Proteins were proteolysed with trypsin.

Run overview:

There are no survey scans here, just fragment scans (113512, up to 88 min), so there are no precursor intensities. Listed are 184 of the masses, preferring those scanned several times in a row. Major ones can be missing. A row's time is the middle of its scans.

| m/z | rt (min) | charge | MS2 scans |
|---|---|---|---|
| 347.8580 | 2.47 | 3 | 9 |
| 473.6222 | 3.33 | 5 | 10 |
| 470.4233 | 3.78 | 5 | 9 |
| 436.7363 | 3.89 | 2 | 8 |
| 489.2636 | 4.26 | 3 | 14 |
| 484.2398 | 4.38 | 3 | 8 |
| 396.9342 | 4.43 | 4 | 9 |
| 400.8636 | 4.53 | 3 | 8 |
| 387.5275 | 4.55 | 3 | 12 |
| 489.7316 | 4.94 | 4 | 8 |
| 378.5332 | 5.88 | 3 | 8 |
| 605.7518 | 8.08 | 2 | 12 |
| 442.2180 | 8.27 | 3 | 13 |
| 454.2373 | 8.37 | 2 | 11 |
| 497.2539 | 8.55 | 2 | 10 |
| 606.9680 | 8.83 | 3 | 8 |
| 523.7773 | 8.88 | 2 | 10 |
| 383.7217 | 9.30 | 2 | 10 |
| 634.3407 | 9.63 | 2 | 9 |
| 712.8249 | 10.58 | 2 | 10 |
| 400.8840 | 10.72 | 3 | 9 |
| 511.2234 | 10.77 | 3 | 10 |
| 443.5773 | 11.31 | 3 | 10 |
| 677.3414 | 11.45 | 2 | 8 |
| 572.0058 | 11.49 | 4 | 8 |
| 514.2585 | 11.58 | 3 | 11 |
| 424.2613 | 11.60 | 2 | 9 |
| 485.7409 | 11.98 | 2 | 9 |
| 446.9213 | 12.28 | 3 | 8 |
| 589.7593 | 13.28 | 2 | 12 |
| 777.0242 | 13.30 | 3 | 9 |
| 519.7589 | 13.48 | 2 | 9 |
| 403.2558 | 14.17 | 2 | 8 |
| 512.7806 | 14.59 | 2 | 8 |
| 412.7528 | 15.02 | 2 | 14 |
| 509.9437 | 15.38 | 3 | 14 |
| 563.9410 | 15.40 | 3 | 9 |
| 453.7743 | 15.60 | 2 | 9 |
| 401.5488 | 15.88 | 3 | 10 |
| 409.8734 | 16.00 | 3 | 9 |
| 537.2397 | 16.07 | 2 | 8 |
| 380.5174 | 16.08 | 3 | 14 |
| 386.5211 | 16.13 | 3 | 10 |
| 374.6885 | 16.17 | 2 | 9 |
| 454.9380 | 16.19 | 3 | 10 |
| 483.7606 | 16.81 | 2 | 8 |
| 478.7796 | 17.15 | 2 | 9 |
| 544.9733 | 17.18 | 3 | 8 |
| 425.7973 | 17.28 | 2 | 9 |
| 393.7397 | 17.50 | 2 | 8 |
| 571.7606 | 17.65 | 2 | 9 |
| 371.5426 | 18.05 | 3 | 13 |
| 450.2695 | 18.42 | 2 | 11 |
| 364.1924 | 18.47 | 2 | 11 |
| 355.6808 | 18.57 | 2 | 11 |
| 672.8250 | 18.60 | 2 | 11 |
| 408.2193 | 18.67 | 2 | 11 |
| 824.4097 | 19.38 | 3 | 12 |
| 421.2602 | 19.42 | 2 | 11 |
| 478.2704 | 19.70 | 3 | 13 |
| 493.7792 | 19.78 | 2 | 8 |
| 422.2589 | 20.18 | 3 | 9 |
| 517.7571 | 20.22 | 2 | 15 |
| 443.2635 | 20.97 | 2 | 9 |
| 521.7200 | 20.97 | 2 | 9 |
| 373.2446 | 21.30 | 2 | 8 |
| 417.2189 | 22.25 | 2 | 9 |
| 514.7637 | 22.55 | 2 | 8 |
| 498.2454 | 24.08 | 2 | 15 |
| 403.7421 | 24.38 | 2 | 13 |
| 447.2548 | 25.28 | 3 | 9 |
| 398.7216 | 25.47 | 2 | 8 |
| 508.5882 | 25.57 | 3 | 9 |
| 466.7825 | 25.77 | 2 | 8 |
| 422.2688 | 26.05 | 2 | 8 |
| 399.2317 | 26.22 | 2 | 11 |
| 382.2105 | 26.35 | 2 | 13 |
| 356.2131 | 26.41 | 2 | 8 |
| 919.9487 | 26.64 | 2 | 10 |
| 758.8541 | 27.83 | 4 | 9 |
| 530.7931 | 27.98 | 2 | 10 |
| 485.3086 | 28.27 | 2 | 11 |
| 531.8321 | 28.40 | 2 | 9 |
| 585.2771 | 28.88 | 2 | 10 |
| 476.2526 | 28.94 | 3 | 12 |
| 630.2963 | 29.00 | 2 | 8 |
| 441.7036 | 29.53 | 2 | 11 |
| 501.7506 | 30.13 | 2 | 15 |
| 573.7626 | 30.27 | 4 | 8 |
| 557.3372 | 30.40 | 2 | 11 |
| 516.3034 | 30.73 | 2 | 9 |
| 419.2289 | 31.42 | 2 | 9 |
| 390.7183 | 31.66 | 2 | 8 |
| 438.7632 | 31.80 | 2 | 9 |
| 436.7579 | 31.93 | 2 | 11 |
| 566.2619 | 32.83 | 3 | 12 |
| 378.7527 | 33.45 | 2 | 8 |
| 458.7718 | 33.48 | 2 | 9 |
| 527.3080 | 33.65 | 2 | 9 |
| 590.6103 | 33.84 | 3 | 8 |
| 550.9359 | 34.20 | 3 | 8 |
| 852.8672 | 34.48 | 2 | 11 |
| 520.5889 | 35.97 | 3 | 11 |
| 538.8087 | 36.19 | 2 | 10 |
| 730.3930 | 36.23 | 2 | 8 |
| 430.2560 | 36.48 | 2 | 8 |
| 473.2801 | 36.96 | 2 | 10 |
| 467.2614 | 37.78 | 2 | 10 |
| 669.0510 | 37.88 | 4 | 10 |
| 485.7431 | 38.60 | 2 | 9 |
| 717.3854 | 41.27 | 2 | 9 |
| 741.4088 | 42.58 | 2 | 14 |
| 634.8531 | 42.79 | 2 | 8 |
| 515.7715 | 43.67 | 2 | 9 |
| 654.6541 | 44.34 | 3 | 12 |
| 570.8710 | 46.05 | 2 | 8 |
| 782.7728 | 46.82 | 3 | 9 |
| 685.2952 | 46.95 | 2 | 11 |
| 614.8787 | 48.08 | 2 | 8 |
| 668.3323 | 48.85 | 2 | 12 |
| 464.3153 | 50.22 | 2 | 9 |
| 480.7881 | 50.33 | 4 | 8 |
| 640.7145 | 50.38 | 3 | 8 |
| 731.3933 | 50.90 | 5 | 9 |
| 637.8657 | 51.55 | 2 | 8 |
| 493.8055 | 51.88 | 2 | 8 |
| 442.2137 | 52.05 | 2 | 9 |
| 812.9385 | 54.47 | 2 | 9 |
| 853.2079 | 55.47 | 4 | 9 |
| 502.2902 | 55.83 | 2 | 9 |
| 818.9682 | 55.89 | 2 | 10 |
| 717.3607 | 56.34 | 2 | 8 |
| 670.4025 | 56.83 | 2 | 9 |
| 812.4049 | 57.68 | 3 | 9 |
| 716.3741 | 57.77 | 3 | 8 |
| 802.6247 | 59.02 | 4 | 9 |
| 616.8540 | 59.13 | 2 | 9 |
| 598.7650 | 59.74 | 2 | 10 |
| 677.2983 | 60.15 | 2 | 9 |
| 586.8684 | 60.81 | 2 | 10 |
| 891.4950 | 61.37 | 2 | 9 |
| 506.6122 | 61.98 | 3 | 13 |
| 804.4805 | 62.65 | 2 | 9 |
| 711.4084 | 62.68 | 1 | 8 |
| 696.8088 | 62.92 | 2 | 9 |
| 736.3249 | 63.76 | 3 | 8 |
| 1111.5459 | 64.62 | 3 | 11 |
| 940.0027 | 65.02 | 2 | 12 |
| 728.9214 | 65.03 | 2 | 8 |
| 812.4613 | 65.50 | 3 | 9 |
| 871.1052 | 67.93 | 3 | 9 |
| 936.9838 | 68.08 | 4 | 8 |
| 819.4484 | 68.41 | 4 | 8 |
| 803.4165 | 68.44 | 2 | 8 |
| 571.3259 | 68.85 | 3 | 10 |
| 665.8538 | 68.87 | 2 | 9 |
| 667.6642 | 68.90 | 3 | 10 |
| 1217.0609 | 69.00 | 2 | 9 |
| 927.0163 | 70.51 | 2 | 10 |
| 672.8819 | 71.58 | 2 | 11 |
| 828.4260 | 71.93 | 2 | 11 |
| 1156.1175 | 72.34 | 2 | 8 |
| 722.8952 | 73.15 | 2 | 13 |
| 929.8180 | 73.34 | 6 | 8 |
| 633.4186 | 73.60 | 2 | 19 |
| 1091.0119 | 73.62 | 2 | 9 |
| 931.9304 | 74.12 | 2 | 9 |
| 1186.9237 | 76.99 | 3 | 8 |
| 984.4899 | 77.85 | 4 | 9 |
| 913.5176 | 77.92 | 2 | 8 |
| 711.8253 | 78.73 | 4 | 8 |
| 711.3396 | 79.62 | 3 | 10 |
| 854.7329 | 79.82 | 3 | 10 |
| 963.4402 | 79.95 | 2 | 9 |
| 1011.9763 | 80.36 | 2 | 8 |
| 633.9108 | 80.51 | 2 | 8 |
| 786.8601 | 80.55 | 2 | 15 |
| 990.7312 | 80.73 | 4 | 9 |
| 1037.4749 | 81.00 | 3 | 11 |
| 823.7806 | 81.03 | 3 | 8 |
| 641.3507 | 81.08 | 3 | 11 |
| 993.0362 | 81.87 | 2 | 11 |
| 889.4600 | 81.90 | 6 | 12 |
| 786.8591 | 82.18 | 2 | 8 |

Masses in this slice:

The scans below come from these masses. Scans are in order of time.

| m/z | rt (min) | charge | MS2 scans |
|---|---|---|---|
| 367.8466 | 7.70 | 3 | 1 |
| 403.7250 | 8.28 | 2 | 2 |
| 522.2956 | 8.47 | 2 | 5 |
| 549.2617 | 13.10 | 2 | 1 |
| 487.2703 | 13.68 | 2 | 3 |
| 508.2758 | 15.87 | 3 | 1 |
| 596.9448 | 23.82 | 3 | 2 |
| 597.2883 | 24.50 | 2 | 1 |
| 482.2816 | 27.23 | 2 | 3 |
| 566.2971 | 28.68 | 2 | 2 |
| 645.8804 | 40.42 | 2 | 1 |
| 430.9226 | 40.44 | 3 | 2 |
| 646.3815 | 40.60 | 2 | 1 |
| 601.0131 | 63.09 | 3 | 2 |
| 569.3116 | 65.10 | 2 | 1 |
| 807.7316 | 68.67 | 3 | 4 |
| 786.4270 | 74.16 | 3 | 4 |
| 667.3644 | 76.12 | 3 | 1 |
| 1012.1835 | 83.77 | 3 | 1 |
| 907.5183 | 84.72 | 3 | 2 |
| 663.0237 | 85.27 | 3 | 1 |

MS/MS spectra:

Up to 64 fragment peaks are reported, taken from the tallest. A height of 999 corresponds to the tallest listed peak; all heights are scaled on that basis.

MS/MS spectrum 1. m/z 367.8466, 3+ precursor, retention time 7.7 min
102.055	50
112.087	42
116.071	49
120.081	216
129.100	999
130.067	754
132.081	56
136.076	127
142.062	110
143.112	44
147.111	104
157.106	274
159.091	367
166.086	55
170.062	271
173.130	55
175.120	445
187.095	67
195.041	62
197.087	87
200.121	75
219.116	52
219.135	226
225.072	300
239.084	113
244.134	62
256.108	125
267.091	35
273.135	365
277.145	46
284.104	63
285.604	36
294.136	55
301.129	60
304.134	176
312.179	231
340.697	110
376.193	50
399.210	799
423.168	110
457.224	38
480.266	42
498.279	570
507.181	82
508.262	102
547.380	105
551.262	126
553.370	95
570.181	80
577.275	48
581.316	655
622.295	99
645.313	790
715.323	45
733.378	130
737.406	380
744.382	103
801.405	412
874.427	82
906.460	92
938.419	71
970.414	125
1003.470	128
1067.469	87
Ion assignments:
399.210: y3
645.313: y5
581.316: y5-CH4SO
498.279: y4
175.120: y1
801.405: y7
737.406: y7-CH4SO
159.091: imm W
273.135: a2
312.179: y2
304.134: internal GVM(+15.99)
744.382: y6
284.104: b2-NH3
301.129: b2
480.266: y4-H2O
112.087: imm R-NH3
457.224: b4
Proposed peptide: NWGVM(+15.99)VSHR - near certain

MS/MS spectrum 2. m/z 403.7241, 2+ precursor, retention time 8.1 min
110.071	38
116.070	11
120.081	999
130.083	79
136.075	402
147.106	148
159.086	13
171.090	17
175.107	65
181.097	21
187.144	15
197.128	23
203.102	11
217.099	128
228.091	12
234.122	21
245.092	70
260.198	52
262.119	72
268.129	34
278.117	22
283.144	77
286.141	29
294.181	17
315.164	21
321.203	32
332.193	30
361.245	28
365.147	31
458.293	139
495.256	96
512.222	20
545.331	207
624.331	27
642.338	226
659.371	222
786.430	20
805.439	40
Ion assignments:
120.081: imm F
642.338: y6-NH3
659.371: y6
545.331: y5
458.293: y4
262.119: b2
245.092: b2-NH3
260.198: y2
268.129: internal SPT-H2O
286.141: internal SPT
361.245: y3
234.122: a2
Proposed peptide: FNSPTIK - near certain

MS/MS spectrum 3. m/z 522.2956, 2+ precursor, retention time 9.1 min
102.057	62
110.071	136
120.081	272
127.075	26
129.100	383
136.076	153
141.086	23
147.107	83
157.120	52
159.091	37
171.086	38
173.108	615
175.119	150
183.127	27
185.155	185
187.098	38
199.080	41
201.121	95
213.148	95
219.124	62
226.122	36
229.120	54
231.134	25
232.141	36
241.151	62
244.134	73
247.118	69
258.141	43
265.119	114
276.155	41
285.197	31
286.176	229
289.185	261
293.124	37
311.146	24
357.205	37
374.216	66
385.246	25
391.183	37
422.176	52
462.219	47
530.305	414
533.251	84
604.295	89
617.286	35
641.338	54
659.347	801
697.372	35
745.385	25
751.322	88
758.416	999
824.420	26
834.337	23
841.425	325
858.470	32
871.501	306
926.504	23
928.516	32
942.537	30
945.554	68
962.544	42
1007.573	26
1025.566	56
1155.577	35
Ion assignments:
758.416: y7
659.347: y6
530.305: y5
871.501: y8
286.176: b3
175.119: y1
374.216: y3
641.338: y6-H2O
229.120: internal VE
942.537: y9
385.246: b4
Proposed peptide: TAIVEGVAQR - near certain

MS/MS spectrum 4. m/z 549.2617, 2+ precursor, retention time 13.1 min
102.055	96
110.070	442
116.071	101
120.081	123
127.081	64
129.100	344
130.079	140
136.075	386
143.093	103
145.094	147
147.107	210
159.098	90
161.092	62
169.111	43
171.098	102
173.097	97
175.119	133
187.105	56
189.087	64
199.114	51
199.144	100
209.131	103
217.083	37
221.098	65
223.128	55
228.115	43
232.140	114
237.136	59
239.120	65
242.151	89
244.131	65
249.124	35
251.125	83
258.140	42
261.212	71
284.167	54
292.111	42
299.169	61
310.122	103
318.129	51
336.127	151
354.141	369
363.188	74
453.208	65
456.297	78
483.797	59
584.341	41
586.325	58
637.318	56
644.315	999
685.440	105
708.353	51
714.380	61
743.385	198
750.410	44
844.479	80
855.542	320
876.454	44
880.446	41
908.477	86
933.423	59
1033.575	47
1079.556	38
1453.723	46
Ion assignments:
644.315: y5
110.070: imm H
354.141: b3
743.385: y6
336.127: b3-H2O
175.119: y1
232.140: y2
102.055: imm E
363.188: y6-H2O²⁺
453.208: b4
189.087: a2
880.446: y7
217.083: b2
Proposed peptide: DTHVPWEGR isolated at M+1 - near certain

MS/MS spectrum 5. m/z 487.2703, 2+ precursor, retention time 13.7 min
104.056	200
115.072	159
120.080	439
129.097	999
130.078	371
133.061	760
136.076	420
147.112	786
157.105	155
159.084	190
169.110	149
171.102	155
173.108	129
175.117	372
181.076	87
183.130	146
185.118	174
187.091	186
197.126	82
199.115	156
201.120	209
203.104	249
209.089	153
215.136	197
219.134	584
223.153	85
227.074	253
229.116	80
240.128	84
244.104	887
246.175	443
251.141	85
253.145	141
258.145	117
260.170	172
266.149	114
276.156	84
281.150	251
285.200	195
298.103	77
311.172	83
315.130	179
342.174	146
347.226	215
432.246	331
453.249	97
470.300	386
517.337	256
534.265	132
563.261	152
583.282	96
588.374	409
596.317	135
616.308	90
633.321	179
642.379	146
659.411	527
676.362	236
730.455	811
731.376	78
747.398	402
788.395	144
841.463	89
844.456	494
Ion assignments:
730.455: y8
147.112: y1
659.411: y7
588.374: y6
517.337: y5
347.226: y3
315.130: b3
642.379: y7-NH3
258.145: internal GLS
841.463: y9-NH3
298.103: b3-NH3
Proposed peptide: DQAAAGLSIK - near certain

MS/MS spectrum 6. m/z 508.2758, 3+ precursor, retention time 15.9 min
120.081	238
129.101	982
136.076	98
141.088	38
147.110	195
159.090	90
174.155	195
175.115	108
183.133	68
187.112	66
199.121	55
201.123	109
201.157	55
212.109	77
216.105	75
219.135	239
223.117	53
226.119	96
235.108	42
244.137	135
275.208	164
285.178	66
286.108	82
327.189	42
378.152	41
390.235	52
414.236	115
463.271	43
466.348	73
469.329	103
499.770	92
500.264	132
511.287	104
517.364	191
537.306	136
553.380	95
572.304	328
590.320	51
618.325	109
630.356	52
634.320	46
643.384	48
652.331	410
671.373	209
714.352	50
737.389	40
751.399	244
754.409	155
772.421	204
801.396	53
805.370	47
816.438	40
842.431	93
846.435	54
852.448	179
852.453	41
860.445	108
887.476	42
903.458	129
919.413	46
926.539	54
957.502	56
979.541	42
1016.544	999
Ion assignments:
129.101: y1-H2O
652.331: y5
572.304: b5
751.399: y6
120.081: imm F
671.373: b6
772.421: b7
147.110: y1
852.448: y7
275.208: y2
754.409: b7-H2O
537.306: y4
390.235: y3
590.320: y10²⁺
634.320: y5-H2O
Proposed peptide: KSQLDVTVDFDKK - near certain

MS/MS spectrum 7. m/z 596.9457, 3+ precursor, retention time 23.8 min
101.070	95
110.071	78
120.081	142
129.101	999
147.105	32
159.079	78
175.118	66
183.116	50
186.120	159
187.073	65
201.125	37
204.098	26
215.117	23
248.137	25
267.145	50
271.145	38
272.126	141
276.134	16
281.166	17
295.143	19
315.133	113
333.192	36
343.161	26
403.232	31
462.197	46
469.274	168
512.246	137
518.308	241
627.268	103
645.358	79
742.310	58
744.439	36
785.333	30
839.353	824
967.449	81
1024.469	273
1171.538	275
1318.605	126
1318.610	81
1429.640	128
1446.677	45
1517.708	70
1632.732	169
Ion assignments:
129.101: a2
839.353: y7
1171.538: y10
1024.469: y9
1632.732: y14
120.081: imm F
272.126: b3
512.246: y4
1429.640: y12-NH3
1318.605: y11
627.268: y5
101.070: imm Q
967.449: y8
1517.708: y13
175.118: y1
187.073: internal DA
462.197: internal DAQF
1446.677: y12
333.192: internal FGK
343.161: b4
295.143: internal FF
276.134: internal QF
Proposed peptide: GVDAQFFGKPDDYSSR - near certain

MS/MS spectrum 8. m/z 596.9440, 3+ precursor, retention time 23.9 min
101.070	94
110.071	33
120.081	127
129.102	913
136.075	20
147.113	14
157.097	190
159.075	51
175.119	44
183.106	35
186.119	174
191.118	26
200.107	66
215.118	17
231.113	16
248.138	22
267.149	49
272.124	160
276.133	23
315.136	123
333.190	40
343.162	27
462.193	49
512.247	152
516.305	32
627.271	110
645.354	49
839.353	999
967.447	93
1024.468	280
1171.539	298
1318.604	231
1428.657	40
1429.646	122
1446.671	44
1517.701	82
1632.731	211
The same precursor as scan 7 and at about the same time. Shared peaks include that scan's y7, y8, y9, y10, y11, y12, y13 and y14.
Ion assignments:
839.353: y7
129.102: a2
1171.539: y10
1024.468: y9
1318.604: y11
1632.731: y14
157.097: b2
272.124: b3
512.247: y4
120.081: imm F
1429.646: y12-NH3
627.271: y5
101.070: imm Q
967.447: y8
1517.701: y13
1446.671: y12
175.119: y1
1428.657: y12-H2O
333.190: internal FGK
343.162: b4
276.133: internal QF
248.138: internal QF-CO
136.075: imm Y
Proposed peptide: GVDAQFFGKPDDYSSR - near certain

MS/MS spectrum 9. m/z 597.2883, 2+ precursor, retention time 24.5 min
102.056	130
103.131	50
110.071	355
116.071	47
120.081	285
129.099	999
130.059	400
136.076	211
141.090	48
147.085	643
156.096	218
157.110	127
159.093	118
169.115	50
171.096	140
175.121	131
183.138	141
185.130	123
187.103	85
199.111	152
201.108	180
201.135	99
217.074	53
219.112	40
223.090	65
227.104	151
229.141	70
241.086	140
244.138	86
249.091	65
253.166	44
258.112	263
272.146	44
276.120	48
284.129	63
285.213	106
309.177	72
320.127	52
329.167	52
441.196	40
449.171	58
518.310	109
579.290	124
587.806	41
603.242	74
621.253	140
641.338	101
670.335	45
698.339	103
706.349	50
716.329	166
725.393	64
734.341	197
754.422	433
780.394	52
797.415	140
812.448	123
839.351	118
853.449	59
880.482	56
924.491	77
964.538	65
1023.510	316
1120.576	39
Ion assignments:
258.112: y2-H2O
734.341: b7
716.329: b7-H2O
621.253: b6
102.056: imm E
603.242: b6-H2O
249.091: b2
449.171: b4
320.127: b3
706.349: a7
276.120: y2
Proposed peptide: TM(+15.99)AETALIAEQ - very likely

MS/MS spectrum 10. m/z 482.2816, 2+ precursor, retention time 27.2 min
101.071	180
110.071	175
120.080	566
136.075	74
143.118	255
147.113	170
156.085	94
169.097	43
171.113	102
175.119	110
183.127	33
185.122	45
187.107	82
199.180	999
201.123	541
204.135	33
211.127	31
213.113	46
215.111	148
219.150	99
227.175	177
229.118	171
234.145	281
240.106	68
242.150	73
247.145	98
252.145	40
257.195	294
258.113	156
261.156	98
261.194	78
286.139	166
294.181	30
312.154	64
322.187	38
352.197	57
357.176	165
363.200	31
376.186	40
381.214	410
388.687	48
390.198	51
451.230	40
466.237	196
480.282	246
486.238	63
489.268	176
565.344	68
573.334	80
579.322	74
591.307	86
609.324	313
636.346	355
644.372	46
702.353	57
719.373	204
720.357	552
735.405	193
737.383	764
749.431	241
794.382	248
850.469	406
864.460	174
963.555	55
Ion assignments:
199.180: a2
737.383: y6
120.080: imm F
720.357: y6-NH3
201.123: internal EV-CO
381.214: y3
850.469: y7
609.324: y5
234.145: y2
480.282: y4
719.373: y6-H2O
101.071: imm Q
227.175: b2
229.118: internal EV
147.113: y1
357.176: internal QEV
219.150: internal VF-CO
247.145: internal VF
242.150: internal LQ
963.555: prec
376.186: internal EVF
363.200: y3-H2O
Proposed peptide: LLQEVFSK - very likely

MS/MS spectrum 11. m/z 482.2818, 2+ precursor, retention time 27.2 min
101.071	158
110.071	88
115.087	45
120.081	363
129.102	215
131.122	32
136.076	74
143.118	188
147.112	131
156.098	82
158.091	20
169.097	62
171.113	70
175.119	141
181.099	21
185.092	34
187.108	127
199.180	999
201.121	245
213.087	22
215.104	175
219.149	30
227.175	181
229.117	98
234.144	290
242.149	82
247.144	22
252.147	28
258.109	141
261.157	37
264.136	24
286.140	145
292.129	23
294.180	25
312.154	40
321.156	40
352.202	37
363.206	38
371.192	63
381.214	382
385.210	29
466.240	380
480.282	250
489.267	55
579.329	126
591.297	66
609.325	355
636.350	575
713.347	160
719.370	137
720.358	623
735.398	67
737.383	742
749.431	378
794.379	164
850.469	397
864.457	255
The same precursor as scan 10 and at about the same time. Shared peaks include scan 10's b2, y1, y2, y3, y4, y5, y6 and y7.
Ion assignments:
199.180: a2
737.383: y6
720.358: y6-NH3
850.469: y7
381.214: y3
120.081: imm F
609.325: y5
234.144: y2
480.282: y4
201.121: internal EV-CO
129.102: y1-H2O
227.175: b2
101.071: imm Q
258.109: internal QE
719.370: y6-H2O
147.112: y1
229.117: internal EV
242.149: internal LQ
371.192: internal LQE
363.206: y3-H2O
219.149: internal VF-CO
247.144: internal VF
Proposed peptide: LLQEVFSK - very likely

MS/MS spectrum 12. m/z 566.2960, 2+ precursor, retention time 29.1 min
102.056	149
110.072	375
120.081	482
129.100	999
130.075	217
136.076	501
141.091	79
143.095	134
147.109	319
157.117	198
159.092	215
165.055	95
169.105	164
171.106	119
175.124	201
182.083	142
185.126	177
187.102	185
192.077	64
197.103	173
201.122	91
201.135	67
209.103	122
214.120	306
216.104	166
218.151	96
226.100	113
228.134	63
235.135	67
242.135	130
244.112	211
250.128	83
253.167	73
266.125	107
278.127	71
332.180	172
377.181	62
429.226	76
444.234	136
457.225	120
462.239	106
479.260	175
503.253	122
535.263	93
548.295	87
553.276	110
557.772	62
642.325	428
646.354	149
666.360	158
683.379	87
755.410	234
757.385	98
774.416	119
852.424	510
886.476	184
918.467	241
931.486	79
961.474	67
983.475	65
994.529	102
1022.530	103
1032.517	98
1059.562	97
Ion assignments:
136.076: imm Y
120.081: imm F
642.325: y5
214.120: b2
918.467: y7
755.410: y6
479.260: y4
462.239: y4-NH3
1032.517: y8
218.151: y2
201.122: y2-NH3
557.772: prec-NH3²⁺
377.181: b3
Proposed peptide: VNYIYFNAK - near certain

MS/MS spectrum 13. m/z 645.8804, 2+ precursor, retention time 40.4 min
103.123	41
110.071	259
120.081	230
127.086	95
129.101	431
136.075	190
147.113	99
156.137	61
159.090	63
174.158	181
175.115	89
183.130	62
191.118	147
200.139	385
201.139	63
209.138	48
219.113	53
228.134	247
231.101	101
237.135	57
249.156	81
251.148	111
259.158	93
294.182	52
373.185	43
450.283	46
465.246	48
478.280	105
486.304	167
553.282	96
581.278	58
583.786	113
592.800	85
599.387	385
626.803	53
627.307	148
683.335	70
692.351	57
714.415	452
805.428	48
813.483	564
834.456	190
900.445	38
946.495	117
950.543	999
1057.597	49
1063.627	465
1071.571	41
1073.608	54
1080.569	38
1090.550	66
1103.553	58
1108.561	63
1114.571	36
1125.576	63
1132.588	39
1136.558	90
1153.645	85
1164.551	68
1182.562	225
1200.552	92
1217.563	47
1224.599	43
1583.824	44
Ion assignments:
950.543: y8
813.483: y7
1063.627: y9
714.415: y6
599.387: y5
200.139: a2
110.071: imm H
228.134: b2
486.304: y4
251.148: internal LH
478.280: b4
237.135: internal HV
209.138: internal HV-CO
465.246: internal LHVD
450.283: a4
Proposed peptide: NILHVDIPITR - near certain

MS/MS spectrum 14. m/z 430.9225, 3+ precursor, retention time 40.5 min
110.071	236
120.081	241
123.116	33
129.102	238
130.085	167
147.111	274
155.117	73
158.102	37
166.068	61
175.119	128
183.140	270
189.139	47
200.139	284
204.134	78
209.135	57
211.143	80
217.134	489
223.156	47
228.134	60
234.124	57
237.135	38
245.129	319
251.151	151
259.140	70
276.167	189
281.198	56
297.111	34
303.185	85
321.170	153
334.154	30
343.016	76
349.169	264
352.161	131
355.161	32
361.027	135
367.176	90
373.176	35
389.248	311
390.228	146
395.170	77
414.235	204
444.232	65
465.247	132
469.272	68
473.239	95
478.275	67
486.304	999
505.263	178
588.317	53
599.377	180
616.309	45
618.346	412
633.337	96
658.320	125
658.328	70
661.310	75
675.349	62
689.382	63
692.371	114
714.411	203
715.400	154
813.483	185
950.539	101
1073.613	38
Same neutral mass as scan 13, in a different charge state and at about the same time. Shared peaks include scan 13's b2, b4, y4, y5, y6, y7 and y8.
Ion assignments:
486.304: y4
389.248: y3
200.139: a2
110.071: imm H
714.411: y6
276.167: y2
813.483: y7
599.377: y5
465.247: internal LHVD
352.161: internal HVD
175.119: y1
692.371: b6
950.539: y8
259.140: y2-NH3
469.272: y4-NH3
478.275: b4
675.349: b6-NH3
228.134: b2
Proposed peptide: NILHVDIPITR - near certain

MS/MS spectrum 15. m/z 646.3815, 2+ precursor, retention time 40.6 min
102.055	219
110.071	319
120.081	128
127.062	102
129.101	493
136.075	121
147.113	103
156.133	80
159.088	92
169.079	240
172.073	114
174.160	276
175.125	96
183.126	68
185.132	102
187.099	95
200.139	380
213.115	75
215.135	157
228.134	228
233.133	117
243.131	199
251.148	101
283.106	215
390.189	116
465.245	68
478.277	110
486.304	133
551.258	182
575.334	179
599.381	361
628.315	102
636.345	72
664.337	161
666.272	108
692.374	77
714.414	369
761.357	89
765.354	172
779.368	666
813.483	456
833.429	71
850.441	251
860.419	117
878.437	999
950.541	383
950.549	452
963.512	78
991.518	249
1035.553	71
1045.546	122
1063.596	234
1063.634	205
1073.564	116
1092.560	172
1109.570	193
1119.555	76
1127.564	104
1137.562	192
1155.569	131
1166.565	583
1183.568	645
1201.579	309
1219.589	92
Ion assignments:
813.483: y7
950.541: y8
200.139: a2
714.414: y6
599.381: y5
110.071: imm H
228.134: b2
1063.634: y9
486.304: y4
478.277: b4
692.374: b6
465.245: internal LHVD
Proposed peptide: NILHVDIPITR isolated at M+1 - near certain

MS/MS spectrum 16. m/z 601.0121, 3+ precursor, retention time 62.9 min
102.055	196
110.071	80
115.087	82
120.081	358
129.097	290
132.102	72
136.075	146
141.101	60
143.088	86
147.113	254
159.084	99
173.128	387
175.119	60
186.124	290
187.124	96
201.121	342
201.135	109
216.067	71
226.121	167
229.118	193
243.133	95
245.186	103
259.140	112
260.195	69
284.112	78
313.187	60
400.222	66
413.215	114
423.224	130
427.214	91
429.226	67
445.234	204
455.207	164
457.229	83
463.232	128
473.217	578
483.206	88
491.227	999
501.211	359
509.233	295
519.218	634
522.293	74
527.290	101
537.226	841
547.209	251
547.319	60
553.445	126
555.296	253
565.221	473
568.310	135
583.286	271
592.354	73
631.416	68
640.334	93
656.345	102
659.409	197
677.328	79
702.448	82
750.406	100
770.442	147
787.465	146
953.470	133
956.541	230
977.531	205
Ion assignments: none
Proposed peptide: not identified

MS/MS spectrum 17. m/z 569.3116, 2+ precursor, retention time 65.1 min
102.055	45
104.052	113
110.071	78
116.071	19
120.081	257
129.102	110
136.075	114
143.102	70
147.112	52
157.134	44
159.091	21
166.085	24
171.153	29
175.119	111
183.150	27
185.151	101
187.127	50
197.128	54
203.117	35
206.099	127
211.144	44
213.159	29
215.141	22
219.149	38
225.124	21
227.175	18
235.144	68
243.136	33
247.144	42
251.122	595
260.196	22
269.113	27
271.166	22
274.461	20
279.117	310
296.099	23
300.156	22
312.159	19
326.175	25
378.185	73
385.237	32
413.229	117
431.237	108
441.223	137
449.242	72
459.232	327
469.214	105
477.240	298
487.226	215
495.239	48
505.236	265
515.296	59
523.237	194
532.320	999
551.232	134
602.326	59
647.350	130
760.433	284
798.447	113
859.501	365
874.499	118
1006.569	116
Ion assignments:
532.320: y4
251.122: a2
859.501: y7
279.117: b2
760.433: y6
120.081: imm F
647.350: y5
1006.569: y8
104.052: imm M
175.119: y1
378.185: b3
515.296: y4-NH3
211.144: internal PI
247.144: internal FV
219.149: internal FV-CO
213.159: internal VL
183.150: internal PI-CO
Proposed peptide: MFVLDPIFR - near certain

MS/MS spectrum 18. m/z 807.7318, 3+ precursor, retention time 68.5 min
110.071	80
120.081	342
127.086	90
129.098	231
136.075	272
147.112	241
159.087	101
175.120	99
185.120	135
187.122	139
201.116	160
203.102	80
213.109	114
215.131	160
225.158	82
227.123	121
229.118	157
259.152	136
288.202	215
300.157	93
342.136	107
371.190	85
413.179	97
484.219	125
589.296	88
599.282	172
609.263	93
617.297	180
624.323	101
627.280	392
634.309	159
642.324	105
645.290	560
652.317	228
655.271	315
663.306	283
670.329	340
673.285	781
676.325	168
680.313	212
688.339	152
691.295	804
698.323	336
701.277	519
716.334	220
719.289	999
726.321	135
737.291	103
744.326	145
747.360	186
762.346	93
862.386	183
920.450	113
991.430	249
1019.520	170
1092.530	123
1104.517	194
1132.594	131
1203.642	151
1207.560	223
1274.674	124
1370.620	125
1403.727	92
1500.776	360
Ion assignments:
120.081: imm F
670.329: b7
991.430: y9
652.317: b7-H2O
288.202: y2
1104.517: y10
747.360: y7
862.386: y8
676.325: y6
229.118: b2
175.120: y1
300.157: b3
589.296: y5
371.190: b4
Proposed peptide: VEAALADAFSTLQIEDASADDLR - near certain

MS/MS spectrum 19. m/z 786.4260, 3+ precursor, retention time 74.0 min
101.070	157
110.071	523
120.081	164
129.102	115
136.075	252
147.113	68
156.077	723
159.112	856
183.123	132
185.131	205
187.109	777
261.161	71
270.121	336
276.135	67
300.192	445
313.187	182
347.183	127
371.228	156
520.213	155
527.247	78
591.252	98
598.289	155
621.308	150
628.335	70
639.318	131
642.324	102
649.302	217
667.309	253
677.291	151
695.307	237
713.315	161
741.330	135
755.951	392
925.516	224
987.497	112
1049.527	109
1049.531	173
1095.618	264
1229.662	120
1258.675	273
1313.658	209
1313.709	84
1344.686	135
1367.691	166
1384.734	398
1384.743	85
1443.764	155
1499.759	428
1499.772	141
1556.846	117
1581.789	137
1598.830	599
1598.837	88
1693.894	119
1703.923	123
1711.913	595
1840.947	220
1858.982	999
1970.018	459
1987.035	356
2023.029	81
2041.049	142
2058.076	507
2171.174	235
Ion assignments:
1858.982: y17
159.112: a2
187.109: b2
156.077: y1
1598.830: y15
1711.913: y16
110.071: imm H
2058.076: y19
1970.018: y18-NH3
300.192: b3
1499.759: y14
1384.734: y13
1987.035: y18
270.121: y2
136.075: imm Y
2171.174: y20
1840.947: y17-H2O
313.187: internal LAQ
1367.691: y13-NH3
120.081: imm F
101.070: imm Q
371.228: b4
520.213: y4
2041.049: y19-NH3
1581.789: y15-NH3
1693.894: y16-H2O
987.497: y9
591.252: y5
1313.709: y12
261.161: internal FL
628.335: b6-H2O
276.135: internal QF
Proposed peptide: SVLAQFLVDAGIRPVSIASYNH - near certain

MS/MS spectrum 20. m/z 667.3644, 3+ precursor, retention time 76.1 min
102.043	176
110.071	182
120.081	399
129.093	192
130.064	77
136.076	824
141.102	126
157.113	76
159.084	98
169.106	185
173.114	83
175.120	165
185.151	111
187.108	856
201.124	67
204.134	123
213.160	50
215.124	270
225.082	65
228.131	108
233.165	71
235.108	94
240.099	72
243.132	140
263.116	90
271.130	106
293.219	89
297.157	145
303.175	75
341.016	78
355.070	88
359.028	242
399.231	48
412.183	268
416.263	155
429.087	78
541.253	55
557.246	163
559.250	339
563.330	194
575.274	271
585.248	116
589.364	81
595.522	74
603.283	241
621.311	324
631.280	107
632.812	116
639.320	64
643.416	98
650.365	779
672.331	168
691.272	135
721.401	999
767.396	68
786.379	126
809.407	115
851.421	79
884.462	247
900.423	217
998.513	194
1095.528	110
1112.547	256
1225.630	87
Ion assignments: none
Proposed peptide: no reliable match

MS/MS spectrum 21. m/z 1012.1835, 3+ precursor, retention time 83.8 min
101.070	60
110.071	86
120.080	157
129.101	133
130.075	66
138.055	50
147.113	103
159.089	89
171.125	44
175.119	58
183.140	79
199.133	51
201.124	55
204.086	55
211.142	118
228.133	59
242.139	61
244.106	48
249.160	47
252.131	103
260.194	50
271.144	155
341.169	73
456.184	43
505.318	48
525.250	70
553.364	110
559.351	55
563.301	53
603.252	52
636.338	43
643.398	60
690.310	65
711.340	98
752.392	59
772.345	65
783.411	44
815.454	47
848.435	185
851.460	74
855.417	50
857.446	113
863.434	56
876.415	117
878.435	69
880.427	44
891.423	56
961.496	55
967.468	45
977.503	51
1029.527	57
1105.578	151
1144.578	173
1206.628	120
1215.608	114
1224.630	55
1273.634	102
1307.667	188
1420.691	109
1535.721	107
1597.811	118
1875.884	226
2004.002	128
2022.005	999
Ion assignments:
1307.667: y13
848.435: y8
120.080: imm F
1105.578: y11
129.101: y1-H2O
1206.628: y12
876.415: b8
147.113: y1
690.310: b6
101.070: imm Q
752.392: y15-NH3²⁺
563.301: y5
260.194: y2
Proposed peptide: EGDQLFSVPNEALLNVTTGSLGEVSSEIK isolated at M+1 - very likely

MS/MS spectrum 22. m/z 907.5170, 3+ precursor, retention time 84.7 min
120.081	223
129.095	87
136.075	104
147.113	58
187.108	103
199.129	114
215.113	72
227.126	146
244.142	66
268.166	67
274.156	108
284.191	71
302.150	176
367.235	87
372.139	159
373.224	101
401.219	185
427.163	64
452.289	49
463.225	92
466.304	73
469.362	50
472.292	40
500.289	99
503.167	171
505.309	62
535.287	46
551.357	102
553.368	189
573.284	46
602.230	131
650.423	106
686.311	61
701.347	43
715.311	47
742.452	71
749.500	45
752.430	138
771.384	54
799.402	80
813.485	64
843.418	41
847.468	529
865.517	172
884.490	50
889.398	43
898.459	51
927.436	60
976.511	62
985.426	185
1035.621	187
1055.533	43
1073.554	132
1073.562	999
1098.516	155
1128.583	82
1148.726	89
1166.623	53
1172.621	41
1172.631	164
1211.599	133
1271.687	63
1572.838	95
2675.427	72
Ion assignments:
1073.562: y9
847.468: y7
120.081: imm F
1035.621: b11
401.219: internal PGFV
302.150: internal PGF
1172.631: y10
650.423: b7
551.357: b6
500.289: internal PGFVV
1572.838: y14
367.235: internal VPAV
466.304: internal PAVVV
268.166: y4²⁺
1271.687: y11
976.511: y8
686.311: internal PEPSQF
147.113: y1
452.289: b5
749.500: b8
Proposed peptide: IAVPAVVVSQALPGFVVPEPSQFLQK - near certain

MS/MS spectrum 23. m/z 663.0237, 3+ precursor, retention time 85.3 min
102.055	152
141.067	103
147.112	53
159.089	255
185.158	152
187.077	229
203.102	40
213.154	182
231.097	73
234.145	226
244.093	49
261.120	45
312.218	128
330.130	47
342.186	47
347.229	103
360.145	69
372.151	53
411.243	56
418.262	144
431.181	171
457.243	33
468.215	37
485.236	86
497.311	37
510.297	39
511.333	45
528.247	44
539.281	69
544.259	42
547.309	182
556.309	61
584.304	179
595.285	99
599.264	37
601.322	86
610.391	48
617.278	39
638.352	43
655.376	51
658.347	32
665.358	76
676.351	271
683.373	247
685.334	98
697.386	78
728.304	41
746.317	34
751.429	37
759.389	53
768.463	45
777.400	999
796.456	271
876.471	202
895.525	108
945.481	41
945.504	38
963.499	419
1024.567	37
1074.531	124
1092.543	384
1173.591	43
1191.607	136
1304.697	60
Ion assignments:
777.400: y7
963.499: y9
1092.543: y10
676.351: y6
796.456: b8
683.373: b7
234.145: y2
876.471: y8
547.309: y5
584.304: b6
431.181: internal TEEA
102.055: imm E
418.262: y4
1191.607: y11
1074.531: y10-H2O
895.525: b9
347.229: y3
485.236: b5
665.358: b7-H2O
231.097: internal TE
556.309: a6
1304.697: y12
372.151: b4
147.112: y1
759.389: y7-H2O
655.376: a7
244.093: b3
330.130: internal EEA
768.463: a8
1173.591: y11-H2O
945.481: y9-H2O
203.102: internal TE-CO
1024.567: b10
457.243: a5
658.347: y6-H2O
Proposed peptide: GEGQLVVLVESVTEEAISK - near certain

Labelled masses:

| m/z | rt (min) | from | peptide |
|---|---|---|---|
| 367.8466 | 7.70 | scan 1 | NWGVM(+15.99)VSHR |
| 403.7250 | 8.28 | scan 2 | FNSPTIK |
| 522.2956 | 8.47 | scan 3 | TAIVEGVAQR |
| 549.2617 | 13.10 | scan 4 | DTHVPWEGR isolated at M+1 |
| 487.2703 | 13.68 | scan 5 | DQAAAGLSIK |
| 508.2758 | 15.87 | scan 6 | KSQLDVTVDFDKK |
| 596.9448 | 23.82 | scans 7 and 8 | GVDAQFFGKPDDYSSR |
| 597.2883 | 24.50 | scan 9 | TM(+15.99)AETALIAEQ |
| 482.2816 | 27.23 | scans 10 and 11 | LLQEVFSK |
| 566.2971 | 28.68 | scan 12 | VNYIYFNAK |
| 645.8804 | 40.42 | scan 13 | NILHVDIPITR |
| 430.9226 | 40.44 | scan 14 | NILHVDIPITR |
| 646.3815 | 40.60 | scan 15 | NILHVDIPITR isolated at M+1 |
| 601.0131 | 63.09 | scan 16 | unknown |
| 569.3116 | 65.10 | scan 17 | MFVLDPIFR |
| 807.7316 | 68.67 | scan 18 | VEAALADAFSTLQIEDASADDLR |
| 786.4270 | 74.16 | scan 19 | SVLAQFLVDAGIRPVSIASYNH |
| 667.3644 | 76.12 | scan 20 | unknown |
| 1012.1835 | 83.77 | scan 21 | EGDQLFSVPNEALLNVTTGSLGEVSSEIK isolated at M+1 |
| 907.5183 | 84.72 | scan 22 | IAVPAVVVSQALPGFVVPEPSQFLQK |
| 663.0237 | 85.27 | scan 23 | GEGQLVVLVESVTEEAISK |